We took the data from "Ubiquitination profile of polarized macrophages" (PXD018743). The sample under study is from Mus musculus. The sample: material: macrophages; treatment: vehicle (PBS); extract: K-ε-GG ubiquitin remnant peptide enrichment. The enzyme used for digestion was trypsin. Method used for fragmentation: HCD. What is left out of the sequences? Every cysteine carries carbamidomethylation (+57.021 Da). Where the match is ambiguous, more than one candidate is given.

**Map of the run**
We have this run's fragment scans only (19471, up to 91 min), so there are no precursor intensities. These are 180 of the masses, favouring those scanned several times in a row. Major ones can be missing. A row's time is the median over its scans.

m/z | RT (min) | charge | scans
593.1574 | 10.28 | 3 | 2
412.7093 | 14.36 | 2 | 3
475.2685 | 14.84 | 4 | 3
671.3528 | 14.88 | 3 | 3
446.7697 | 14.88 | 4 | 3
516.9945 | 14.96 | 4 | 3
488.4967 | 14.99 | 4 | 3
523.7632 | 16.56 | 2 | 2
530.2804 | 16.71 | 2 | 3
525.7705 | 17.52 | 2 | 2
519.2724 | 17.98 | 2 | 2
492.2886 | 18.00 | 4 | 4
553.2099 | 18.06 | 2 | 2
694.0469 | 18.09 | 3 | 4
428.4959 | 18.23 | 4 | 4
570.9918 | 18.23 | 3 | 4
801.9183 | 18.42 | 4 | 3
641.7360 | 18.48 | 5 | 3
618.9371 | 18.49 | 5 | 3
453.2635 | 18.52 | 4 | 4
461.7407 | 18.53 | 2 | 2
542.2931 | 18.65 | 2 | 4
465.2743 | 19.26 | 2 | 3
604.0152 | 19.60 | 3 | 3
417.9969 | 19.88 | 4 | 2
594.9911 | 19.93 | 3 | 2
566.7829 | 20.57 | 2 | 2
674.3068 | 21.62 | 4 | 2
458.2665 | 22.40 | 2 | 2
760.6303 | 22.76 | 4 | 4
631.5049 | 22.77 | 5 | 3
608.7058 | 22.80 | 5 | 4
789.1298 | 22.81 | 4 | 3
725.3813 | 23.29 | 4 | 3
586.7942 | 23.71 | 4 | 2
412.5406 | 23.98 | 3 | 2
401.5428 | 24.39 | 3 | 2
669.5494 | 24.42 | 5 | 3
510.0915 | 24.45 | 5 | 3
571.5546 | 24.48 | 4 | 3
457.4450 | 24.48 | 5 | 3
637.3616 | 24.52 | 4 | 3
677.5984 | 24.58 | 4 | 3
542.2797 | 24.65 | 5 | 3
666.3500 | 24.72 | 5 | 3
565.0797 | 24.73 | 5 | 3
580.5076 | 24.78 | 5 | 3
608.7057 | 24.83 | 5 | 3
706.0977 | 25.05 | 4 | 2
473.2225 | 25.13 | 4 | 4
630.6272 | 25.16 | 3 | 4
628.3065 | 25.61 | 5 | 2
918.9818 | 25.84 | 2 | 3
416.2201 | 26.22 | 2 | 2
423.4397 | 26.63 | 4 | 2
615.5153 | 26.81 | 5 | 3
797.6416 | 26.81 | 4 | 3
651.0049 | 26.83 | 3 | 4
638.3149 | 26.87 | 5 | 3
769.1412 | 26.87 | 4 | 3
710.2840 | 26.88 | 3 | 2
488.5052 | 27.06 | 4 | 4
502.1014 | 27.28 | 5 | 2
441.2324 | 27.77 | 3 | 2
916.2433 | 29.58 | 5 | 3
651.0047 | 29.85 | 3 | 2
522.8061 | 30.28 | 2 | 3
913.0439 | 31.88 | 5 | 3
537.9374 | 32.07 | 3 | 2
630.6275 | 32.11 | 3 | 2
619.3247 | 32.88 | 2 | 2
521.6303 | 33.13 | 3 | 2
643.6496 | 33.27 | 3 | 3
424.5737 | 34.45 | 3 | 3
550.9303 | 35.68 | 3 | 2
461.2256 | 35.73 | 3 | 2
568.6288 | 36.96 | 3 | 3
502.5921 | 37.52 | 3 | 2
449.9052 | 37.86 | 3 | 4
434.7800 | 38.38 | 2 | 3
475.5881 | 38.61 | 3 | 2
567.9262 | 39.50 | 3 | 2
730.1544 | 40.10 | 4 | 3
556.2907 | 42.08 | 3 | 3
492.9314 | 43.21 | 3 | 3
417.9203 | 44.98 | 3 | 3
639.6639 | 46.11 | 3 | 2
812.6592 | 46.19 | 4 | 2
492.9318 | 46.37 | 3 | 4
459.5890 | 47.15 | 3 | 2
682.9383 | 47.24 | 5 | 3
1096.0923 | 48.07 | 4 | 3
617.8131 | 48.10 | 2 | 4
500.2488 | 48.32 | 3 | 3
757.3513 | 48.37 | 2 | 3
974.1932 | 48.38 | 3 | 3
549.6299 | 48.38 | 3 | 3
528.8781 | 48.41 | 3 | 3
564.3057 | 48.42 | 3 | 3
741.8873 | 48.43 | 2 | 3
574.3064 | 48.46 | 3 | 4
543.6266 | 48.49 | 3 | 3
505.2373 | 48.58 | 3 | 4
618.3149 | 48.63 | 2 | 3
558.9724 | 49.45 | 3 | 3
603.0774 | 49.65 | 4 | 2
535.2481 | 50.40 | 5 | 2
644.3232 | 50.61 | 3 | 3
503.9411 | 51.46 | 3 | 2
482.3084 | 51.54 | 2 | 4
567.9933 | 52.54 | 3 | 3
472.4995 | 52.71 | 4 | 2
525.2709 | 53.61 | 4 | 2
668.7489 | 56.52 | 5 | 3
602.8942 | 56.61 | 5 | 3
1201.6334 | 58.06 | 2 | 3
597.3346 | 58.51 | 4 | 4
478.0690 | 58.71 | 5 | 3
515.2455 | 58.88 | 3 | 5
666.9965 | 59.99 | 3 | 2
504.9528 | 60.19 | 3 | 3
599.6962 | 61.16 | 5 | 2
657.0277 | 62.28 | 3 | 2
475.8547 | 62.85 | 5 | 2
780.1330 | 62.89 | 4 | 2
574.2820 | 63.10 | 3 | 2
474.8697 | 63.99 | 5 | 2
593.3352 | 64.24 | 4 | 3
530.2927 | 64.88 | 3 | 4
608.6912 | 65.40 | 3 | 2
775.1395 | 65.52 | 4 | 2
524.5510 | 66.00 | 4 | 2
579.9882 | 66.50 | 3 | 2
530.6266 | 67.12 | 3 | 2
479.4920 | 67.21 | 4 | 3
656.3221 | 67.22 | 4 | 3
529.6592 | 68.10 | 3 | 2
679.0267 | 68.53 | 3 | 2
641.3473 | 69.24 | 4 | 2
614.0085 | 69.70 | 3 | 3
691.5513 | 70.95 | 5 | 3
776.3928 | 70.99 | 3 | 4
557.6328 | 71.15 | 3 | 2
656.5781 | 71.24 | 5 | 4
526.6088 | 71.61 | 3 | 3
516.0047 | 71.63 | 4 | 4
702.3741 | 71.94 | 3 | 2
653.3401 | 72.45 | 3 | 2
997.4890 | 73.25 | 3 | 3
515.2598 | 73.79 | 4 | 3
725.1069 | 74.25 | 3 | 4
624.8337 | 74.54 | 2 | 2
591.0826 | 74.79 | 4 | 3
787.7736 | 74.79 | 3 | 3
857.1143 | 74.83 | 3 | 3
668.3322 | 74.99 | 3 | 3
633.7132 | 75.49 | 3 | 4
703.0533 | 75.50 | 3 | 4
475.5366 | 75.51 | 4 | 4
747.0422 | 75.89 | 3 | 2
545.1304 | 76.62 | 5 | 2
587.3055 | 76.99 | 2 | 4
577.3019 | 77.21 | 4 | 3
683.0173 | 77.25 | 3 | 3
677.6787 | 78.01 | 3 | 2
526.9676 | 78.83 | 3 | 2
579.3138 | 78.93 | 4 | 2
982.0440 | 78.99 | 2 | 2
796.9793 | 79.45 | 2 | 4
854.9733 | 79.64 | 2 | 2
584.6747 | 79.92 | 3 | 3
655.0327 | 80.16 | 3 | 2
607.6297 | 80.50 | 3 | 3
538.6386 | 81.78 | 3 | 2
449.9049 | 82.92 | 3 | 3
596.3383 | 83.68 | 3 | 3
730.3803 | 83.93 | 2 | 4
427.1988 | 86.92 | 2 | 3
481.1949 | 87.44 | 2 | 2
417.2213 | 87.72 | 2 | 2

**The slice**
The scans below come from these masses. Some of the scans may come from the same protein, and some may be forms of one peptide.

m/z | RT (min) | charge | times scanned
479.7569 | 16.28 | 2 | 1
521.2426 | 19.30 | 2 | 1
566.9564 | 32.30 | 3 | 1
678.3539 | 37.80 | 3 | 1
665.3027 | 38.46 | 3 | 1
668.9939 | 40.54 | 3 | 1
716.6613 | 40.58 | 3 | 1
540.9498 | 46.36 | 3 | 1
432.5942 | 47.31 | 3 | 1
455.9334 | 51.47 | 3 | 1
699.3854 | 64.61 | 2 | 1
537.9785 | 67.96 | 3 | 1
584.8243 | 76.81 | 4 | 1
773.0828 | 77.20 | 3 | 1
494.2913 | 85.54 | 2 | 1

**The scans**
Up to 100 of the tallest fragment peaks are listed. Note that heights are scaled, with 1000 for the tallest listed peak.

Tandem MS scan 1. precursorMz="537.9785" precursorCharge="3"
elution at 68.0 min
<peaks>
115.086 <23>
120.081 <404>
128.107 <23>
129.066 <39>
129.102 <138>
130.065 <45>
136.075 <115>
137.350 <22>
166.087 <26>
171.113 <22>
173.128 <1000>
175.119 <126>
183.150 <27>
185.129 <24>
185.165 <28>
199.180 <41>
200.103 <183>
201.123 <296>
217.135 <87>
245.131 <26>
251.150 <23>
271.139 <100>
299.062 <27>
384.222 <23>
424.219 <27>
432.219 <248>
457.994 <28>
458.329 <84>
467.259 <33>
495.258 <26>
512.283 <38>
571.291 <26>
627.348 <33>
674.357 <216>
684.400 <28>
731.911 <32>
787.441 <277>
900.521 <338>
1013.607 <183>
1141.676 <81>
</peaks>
Candidate peptides:
1. SLAGAAQILLK[GG]GAER - 99%
Identified fragments:
ion	m/z
AG internal	129.066
a2	173.128
y1	175.119
LA internal	185.129
AQ internal	200.103
b2	201.123
AAQ internal	271.139
AAQI internal	384.222
y4	432.219
y5	674.357
y6	787.441
y7	900.521
y8	1013.607
y9	1141.676

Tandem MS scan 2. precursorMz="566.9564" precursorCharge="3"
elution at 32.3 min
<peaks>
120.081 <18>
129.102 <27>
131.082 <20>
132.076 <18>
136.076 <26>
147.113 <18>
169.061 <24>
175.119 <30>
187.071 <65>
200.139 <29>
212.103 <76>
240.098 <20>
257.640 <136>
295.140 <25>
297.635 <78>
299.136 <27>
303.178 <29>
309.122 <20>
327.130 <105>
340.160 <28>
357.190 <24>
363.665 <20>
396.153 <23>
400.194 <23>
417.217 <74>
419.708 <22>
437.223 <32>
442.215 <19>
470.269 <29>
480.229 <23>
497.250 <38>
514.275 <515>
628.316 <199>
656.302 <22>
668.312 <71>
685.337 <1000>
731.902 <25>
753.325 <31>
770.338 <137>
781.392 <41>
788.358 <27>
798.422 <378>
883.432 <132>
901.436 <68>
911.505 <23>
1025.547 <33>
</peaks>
Candidate peptides:
1. EGASSK[GG]NILGNPNQR - 99%
Identified fragments:
ion	m/z
b2-H2O	169.061
y1	175.119
b2	187.071
NP internal	212.103
b3-H2O	240.098
y4^2	257.640
y2	303.178
b4-H2O	327.130
PNQ internal	340.160
K[GG]N internal	357.190
y3-NH3	400.194
y3	417.217
b8-H2O^2	442.215
K[GG]NI internal	470.269
y4-NH3	497.250
y4	514.275
y5	628.316
b6-H2O	656.302
y6-NH3	668.312
y6	685.337
b7-H2O	770.338
y7-NH3	781.392
b7	788.358
y7	798.422
b8-H2O	883.432
b8	901.436
y8	911.505
y9	1025.547

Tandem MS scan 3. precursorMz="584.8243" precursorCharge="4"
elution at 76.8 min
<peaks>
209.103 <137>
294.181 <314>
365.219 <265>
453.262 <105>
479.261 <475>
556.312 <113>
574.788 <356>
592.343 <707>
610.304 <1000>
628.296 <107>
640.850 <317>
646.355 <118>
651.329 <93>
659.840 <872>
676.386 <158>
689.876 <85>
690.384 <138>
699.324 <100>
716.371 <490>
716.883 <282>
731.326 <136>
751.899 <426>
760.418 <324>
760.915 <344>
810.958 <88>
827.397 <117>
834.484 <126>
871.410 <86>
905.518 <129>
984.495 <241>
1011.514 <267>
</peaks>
Candidate peptides:
1. KGPEDTAQLAHAVLAK[GG]LNAFK - 99%
Identified fragments:
ion	m/z
AH internal	209.103
y2	294.181
y3	365.219
y7^2	453.262
y4	479.261
b11^2	574.788
y5	592.343
b12^2	610.304
b6	628.296
b13-NH3^2	651.329
b13^2	659.840
y12-NH3^2	690.384
b7	699.324
b14^2	716.371
b15^2	751.899
y14-NH3^2	810.958
b8	827.397
y6	834.484
y7	905.518
b10	1011.514

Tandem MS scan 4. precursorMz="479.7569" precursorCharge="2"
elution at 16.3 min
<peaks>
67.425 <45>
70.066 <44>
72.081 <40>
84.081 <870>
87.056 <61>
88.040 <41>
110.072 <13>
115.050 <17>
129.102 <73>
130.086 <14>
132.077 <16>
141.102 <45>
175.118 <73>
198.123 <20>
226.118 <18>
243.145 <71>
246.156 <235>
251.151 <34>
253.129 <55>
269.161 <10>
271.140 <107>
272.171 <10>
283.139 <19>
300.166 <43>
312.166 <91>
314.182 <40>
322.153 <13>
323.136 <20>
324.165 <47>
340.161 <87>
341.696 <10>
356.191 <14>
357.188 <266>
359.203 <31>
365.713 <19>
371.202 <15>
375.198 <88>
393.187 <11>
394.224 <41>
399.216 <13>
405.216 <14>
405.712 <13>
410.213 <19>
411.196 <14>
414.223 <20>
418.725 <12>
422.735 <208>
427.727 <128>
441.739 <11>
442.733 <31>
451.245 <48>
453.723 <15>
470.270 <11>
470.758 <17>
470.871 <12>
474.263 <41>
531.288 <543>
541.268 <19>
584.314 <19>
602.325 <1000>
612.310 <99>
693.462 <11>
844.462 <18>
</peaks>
Candidate peptides:
1. NK[GG]AGVEAR - 99%
Identified fragments:
ion	m/z
immonium V	72.081
a1	87.056
y1	175.118
y2	246.156
K[GG]A internal	314.182
b2-NH3	340.161
b2	357.188
K[GG]AG internal	371.202
y3	375.198
b3-H2O	410.213
b3-NH3	411.196
y7-NH3^2	414.223
y7^2	422.735
K[GG]AGV internal	470.270
y4	474.263
y5	531.288
b5	584.314
y6	602.325
y7	844.462

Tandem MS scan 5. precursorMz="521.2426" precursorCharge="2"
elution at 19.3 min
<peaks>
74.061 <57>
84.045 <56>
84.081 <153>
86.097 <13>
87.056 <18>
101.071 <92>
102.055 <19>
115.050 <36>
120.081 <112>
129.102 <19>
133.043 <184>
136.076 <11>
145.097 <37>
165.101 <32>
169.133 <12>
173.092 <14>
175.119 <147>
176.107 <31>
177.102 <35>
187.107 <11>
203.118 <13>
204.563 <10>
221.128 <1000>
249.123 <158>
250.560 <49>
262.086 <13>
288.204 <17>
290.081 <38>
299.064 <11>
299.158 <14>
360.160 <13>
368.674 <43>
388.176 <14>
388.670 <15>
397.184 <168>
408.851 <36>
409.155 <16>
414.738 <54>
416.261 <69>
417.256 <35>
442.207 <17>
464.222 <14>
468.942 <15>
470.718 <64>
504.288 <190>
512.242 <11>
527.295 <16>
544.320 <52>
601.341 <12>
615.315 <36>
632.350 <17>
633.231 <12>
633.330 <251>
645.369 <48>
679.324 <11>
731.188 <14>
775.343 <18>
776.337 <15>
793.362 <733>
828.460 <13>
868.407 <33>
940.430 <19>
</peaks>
Candidate peptides:
1. TFCESK[GG]R - 99%
Identified fragments:
ion	m/z
a1	74.061
immonium E-H2O	84.045
immonium E	102.055
immonium F	120.081
immonium C(cam)	133.043
y1	175.119
a2	221.128
b2	249.123
CE-CO internal	262.086
CE internal	290.081
y5-H2O^2	388.176
y5-NH3^2	388.670
y5^2	397.184
b3	409.155
y2	417.256
y6^2	470.718
y3	504.288
p-H2O^2	512.242
y4-H2O	615.315
y4	633.330
y5-NH3	776.337
y5	793.362
y6	940.430

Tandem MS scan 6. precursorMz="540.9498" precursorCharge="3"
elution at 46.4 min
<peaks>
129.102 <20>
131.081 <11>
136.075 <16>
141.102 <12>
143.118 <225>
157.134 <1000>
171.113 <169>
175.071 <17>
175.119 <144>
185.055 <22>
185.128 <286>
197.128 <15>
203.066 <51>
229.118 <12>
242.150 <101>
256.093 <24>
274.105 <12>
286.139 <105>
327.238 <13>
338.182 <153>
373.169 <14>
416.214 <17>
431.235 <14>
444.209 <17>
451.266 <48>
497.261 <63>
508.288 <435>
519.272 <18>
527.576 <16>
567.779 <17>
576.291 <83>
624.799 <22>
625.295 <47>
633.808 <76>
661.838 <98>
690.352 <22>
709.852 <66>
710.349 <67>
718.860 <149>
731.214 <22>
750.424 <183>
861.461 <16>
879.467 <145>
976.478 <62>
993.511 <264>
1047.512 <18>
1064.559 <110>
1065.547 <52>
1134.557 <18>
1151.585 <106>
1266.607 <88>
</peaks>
Candidate peptides:
1. ALGLDSANEK[GG]GLYR - 99%
Identified fragments:
ion	m/z
immonium Y	136.075
LG-CO internal	143.118
a2	157.134
LG internal	171.113
DS-CO internal	175.071
y1	175.119
DS-H2O internal	185.055
b2	185.128
DS internal	203.066
LD internal	229.118
b3	242.150
DSA-H2O internal	256.093
DSA internal	274.105
GLD internal	286.139
y2	338.182
GLDS internal	373.169
y6-H2O^2	431.235
y3	451.266
y7^2	497.261
y4	508.288
y9-NH3^2	567.779
y9^2	576.291
y10-H2O^2	624.799
y10-NH3^2	625.295
y10^2	633.808
y11^2	690.352
y12-H2O^2	709.852
y12-NH3^2	710.349
y12^2	718.860
y5	750.424
y6-H2O	861.461
y6	879.467
y7-NH3	976.478
y7	993.511
y9-NH3	1134.557
y9	1151.585
y10	1266.607

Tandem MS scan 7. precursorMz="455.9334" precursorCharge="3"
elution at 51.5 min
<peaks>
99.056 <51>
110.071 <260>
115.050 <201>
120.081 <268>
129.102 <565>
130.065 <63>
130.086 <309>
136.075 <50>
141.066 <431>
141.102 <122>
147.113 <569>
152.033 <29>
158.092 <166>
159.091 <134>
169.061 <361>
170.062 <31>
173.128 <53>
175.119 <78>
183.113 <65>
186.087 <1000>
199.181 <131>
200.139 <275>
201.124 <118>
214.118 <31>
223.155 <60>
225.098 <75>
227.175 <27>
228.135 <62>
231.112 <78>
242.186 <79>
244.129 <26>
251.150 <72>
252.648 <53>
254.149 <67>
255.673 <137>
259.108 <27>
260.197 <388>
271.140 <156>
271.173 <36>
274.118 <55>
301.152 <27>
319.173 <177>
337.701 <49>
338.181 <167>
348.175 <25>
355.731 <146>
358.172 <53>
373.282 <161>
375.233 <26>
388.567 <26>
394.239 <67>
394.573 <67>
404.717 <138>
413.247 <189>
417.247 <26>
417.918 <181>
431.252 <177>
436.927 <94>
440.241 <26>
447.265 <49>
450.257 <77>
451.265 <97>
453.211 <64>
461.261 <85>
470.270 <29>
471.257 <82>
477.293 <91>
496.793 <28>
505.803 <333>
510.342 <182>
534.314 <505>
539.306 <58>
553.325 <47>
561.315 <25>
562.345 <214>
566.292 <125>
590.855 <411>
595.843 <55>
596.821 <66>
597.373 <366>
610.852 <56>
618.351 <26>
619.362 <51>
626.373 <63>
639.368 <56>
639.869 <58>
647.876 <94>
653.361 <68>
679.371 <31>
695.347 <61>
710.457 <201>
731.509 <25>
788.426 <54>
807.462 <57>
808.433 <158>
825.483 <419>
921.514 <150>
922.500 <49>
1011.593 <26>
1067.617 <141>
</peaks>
Candidate peptides:
1. ANIK[GG]DLSHILK - 99%
Identified fragments:
ion	m/z
immonium H	110.071
y1-H2O	129.102
y1-NH3	130.086
y1	147.113
a2	158.092
b2-NH3	169.061
b2-NH3 M+1	170.062
LS-CO internal	173.128
LS-H2O internal	183.113
b2	186.087
IL-CO internal	199.181
NI-CO internal	200.139
LS internal	201.124
HI-CO internal	223.155
SH internal	225.098
IL internal	227.175
NI internal	228.135
y2-H2O	242.186
HI internal	251.150
y4^2	255.673
y2	260.197
a3	271.173
LSH internal	338.181
y6^2	355.731
K[GG]D internal	358.172
y3	373.282
y9^3	394.239
y9^3 M+1	394.573
y7^2	413.247
p-NH3^3	450.257
LSHI internal	451.265
DLSH internal	453.211
NIK[GG] internal	470.270
IK[GG]D internal	471.257
y4	510.342
y8^2	534.314
y9^2	590.855
y5	597.373
y10-NH3^2	639.368
y10-NH3^2 M+1	639.869
y10^2	647.876
y6	710.457
y7	825.483
y8	1067.617

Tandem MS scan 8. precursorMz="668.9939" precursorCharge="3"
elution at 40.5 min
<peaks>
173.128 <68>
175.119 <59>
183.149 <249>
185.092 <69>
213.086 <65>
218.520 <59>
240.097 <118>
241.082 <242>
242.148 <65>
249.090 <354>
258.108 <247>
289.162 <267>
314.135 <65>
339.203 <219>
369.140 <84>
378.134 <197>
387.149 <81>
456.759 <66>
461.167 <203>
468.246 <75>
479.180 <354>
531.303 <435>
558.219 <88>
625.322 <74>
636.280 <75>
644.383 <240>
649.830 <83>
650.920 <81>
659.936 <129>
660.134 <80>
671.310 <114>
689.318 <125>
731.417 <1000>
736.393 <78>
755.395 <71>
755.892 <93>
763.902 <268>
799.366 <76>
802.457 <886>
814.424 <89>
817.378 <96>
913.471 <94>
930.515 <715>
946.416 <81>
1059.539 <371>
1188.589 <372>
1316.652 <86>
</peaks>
Candidate peptides:
1. M[Oxidation]TETPIQEEQASIK[GG]NR - 99%
Identified fragments:
ion	m/z
y1	175.119
b2-CH4SO	185.092
QE-H2O internal	240.097
IQ internal	242.148
b2	249.090
QE internal	258.108
y2	289.162
b3-CH4SO	314.135
PIQ internal	339.203
QEE-H2O internal	369.140
b3	378.134
QEE internal	387.149
y7-H2O^2	456.759
b4-H2O	461.167
PIQE internal	468.246
b4	479.180
y3	531.303
b5-H2O	558.219
b6-CH4SO	625.322
y4	644.383
y10-H2O^2	649.830
b6-H2O	671.310
b6	689.318
y5	731.417
y12-NH3^2	755.395
y12-NH3^2 M+1	755.892
y12^2	763.902
b7-H2O	799.366
y6	802.457
y13^2	814.424
b7	817.378
y7	930.515
b8	946.416
y8	1059.539
y9	1188.589
y10	1316.652

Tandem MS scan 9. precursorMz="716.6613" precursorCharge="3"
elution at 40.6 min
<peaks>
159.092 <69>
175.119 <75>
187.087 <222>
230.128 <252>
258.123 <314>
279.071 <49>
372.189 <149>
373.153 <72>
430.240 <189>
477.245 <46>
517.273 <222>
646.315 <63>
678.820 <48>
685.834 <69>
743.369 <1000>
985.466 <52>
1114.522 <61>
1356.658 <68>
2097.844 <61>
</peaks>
Candidate peptides:
1. AWDGQSFK[GG]ENQPESPSAR - 99%
Identified fragments:
ion	m/z
immonium W	159.092
y1	175.119
a2	230.128
b2	258.123
y7^2	372.189
b3	373.153
y4	430.240
SFK[GG] internal	477.245
y5	517.273
y6	646.315
y11^2	678.820
y7	743.369
y9	985.466
y10	1114.522
y11	1356.658

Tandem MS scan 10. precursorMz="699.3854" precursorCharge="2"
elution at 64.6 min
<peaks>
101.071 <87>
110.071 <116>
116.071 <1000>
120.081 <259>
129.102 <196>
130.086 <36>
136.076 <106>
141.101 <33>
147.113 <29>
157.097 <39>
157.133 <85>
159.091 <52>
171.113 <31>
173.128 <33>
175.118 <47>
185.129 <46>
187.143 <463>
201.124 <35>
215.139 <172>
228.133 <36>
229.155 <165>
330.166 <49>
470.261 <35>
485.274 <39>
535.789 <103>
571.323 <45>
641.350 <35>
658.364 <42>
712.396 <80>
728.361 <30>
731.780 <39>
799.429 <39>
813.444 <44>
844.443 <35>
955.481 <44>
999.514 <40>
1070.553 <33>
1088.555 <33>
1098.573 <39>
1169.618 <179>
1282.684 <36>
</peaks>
Candidate peptides:
1. TLDQK[GG]LEGVALP - 99%
Identified fragments:
ion	m/z
immonium Q	101.071
y1	116.071
GV-CO internal	129.102
GV internal	157.097
AL-CO internal	157.133
VA internal	171.113
AL internal	185.129
a2	187.143
b2	215.139
GVA internal	228.133
y2	229.155
b3	330.166
K[GG]LE internal	485.274
b6	813.444
b8	999.514
b9	1098.573
b10	1169.618
b11	1282.684

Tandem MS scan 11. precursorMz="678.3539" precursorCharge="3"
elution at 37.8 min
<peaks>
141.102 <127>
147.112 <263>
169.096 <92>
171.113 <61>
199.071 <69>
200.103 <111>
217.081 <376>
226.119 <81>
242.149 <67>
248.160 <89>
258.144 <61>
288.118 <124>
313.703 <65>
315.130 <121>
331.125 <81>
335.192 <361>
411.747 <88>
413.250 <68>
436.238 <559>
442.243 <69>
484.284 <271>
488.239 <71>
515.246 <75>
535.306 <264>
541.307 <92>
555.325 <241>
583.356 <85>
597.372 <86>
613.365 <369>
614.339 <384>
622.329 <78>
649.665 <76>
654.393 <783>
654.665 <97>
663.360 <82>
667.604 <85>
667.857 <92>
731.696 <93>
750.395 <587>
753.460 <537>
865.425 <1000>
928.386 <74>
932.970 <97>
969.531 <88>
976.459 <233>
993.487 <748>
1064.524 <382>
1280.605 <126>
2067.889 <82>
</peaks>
Candidate peptides:
1. LGK[GG]AAVVSEAQDSQVTSTK - 99%
Identified fragments:
ion	m/z
y1	147.112
b2	171.113
SE-H2O internal	199.071
AQ internal	200.103
SE internal	217.081
AAV internal	242.149
y2	248.160
SEA internal	288.118
AQD internal	315.130
QDS internal	331.125
y3	335.192
b8-H2O^2	411.747
b3	413.250
y4	436.238
GK[GG]AA internal	442.243
b4	484.284
y9-H2O^2	488.239
y5	535.306
b5	555.325
b6	654.393
y6	663.360
y7	750.395
b7	753.460
y8	865.425
b9	969.531
y9-NH3	976.459
y9	993.487
y10	1064.524
y12	1280.605

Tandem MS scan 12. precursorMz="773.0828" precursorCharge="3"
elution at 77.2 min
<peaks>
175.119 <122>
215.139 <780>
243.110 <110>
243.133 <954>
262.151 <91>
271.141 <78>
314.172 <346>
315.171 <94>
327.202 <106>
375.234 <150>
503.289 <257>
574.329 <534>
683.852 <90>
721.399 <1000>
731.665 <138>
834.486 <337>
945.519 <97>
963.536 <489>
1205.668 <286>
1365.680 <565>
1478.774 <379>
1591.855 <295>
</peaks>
Candidate peptides:
1. LEAAQNVLLCK[GG]EIFAQLSR - 99%
Identified fragments:
ion	m/z
y1	175.119
a2	215.139
QN internal	243.110
b2	243.133
y2	262.151
AAQ internal	271.141
b3	314.172
NVL internal	327.202
y3	375.234
y4	503.289
y5	574.329
y6	721.399
y7	834.486
y8-H2O	945.519
y8	963.536
y9	1205.668
y10	1365.680
y11	1478.774
y12	1591.855

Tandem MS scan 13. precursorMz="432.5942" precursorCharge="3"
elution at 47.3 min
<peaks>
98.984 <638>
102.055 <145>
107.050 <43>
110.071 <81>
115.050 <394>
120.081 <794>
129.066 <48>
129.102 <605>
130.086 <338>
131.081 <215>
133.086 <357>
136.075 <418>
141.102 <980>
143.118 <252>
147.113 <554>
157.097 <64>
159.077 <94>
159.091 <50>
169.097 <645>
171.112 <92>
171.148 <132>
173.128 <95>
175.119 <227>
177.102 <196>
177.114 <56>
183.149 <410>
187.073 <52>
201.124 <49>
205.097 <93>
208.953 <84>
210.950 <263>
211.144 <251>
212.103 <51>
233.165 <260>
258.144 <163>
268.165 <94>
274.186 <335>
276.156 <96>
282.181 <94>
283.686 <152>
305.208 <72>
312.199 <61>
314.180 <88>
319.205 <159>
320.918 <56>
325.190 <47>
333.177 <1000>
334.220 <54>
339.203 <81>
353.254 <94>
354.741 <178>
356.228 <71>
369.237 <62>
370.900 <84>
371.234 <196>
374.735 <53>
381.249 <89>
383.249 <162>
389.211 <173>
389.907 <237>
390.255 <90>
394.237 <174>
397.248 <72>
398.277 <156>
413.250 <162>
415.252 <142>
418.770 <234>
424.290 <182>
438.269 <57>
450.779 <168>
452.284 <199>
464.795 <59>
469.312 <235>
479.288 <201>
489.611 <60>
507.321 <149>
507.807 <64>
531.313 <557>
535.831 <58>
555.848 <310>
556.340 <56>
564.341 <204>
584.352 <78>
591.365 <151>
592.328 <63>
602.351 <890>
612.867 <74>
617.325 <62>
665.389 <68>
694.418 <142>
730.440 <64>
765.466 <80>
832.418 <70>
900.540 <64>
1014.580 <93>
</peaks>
Candidate peptides:
1. APLGLK[GG]AVVGEK - 98%
Identified fragments:
ion	m/z
immonium E	102.055
y1-H2O	129.102
y1-NH3	130.086
a2	141.102
y1	147.113
b2	169.097
y2-H2O	258.144
PLG internal	268.165
y2	276.156
b3	282.181
y3	333.177
b4	339.203
PLGL internal	381.249
GLK[GG] internal	413.250
a5	424.290
b5	452.284
y8^2	479.288
y9^2	507.807
y5	531.313
y10^2	564.341
y6	602.351
y11^2	612.867
b6	694.418
b7	765.466
y9	1014.580

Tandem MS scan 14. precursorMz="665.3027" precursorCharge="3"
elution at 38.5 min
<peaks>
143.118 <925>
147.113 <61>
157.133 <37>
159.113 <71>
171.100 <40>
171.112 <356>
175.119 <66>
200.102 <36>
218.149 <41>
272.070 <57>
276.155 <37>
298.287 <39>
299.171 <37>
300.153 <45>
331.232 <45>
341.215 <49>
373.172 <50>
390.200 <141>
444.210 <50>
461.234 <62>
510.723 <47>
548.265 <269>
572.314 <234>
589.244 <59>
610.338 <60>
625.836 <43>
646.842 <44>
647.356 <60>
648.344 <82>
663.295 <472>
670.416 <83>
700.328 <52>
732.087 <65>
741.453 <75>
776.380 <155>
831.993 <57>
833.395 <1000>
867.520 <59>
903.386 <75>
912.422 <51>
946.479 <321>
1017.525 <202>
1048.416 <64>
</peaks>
Candidate peptides:
1. AVECCDK[GG]ALGLDSANEK - 99%
Identified fragments:
ion	m/z
a2	143.118
y1	147.113
b2	171.112
y2	276.155
b3	300.153
y3-NH3	373.172
y3	390.200
y4-NH3	444.210
y4	461.234
y5	548.265
y6	663.295
y7	776.380
y8	833.395
y15-H2O^2	903.386
y9	946.479
y10	1017.525
b8	1048.416

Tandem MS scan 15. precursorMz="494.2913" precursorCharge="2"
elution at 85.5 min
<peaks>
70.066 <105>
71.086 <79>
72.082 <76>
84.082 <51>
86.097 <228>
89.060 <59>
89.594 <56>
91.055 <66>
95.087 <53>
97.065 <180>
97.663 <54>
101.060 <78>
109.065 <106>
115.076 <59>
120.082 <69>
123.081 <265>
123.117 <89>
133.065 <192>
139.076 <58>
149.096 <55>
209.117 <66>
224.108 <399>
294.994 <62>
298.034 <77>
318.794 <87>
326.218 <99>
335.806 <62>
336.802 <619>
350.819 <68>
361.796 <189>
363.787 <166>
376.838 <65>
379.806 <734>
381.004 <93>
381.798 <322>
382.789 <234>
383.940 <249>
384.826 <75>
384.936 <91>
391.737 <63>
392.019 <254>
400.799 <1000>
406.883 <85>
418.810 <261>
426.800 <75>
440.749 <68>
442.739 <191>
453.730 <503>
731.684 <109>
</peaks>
Candidate peptides: not identified

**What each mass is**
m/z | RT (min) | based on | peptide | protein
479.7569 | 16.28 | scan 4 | NK[GG]AGVEAR | Stxbp2
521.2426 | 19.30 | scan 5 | TFCESK[GG]R | Stxbp2
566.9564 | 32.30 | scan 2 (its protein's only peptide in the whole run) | EGASSK[GG]NILGNPNQR | Samd9l (rests on one peptide)
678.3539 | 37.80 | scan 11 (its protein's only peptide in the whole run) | LGK[GG]AAVVSEAQDSQVTSTK | Uncharacterized protein C19orf47 homolog (Q8R3Y5) (rests on one peptide)
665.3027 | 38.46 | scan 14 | AVECCDK[GG]ALGLDSANEK | Fkbp5
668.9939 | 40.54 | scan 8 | M[Oxidation]TETPIQEEQASIK[GG]NR | Ranbp10
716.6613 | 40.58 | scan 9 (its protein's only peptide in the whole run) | AWDGQSFK[GG]ENQPESPSAR | Las1l (rests on one peptide)
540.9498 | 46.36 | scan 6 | ALGLDSANEK[GG]GLYR | Fkbp5
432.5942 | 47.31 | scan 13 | APLGLK[GG]AVVGEK | Stxbp2 (or a close relative)
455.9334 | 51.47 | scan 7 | ANIK[GG]DLSHILK | Stxbp2
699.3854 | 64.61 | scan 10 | TLDQK[GG]LEGVALP | Stxbp2
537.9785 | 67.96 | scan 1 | SLAGAAQILLK[GG]GAER | Med17
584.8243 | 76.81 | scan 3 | KGPEDTAQLAHAVLAK[GG]LNAFK | Stxbp2
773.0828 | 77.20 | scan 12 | LEAAQNVLLCK[GG]EIFAQLSR | Med17
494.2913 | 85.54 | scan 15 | no label | -

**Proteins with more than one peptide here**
- Scans 1 and 12: 2 peptides of Mediator of RNA polymerase II transcription subunit 17 (Med17, Q8VCD5). These scans cover residues 150-164 and 293-311 of its 649 residues.
- Scans 3, 4, 5, 7, 10 and 13: 6 peptides of Syntaxin-binding protein 2 (Stxbp2, Q64324). These scans cover residues 2-13, 193-213, 309-315, 321-331, 522-529 and 582-593 of its 593 residues. 1 of the peptides could also come from a close relative.
- Scans 6 and 14: 2 peptides of Peptidyl-prolyl cis-trans isomerase FKBP5 (Fkbp5, Q64378). These scans cover residues 336-356 of its 456 residues.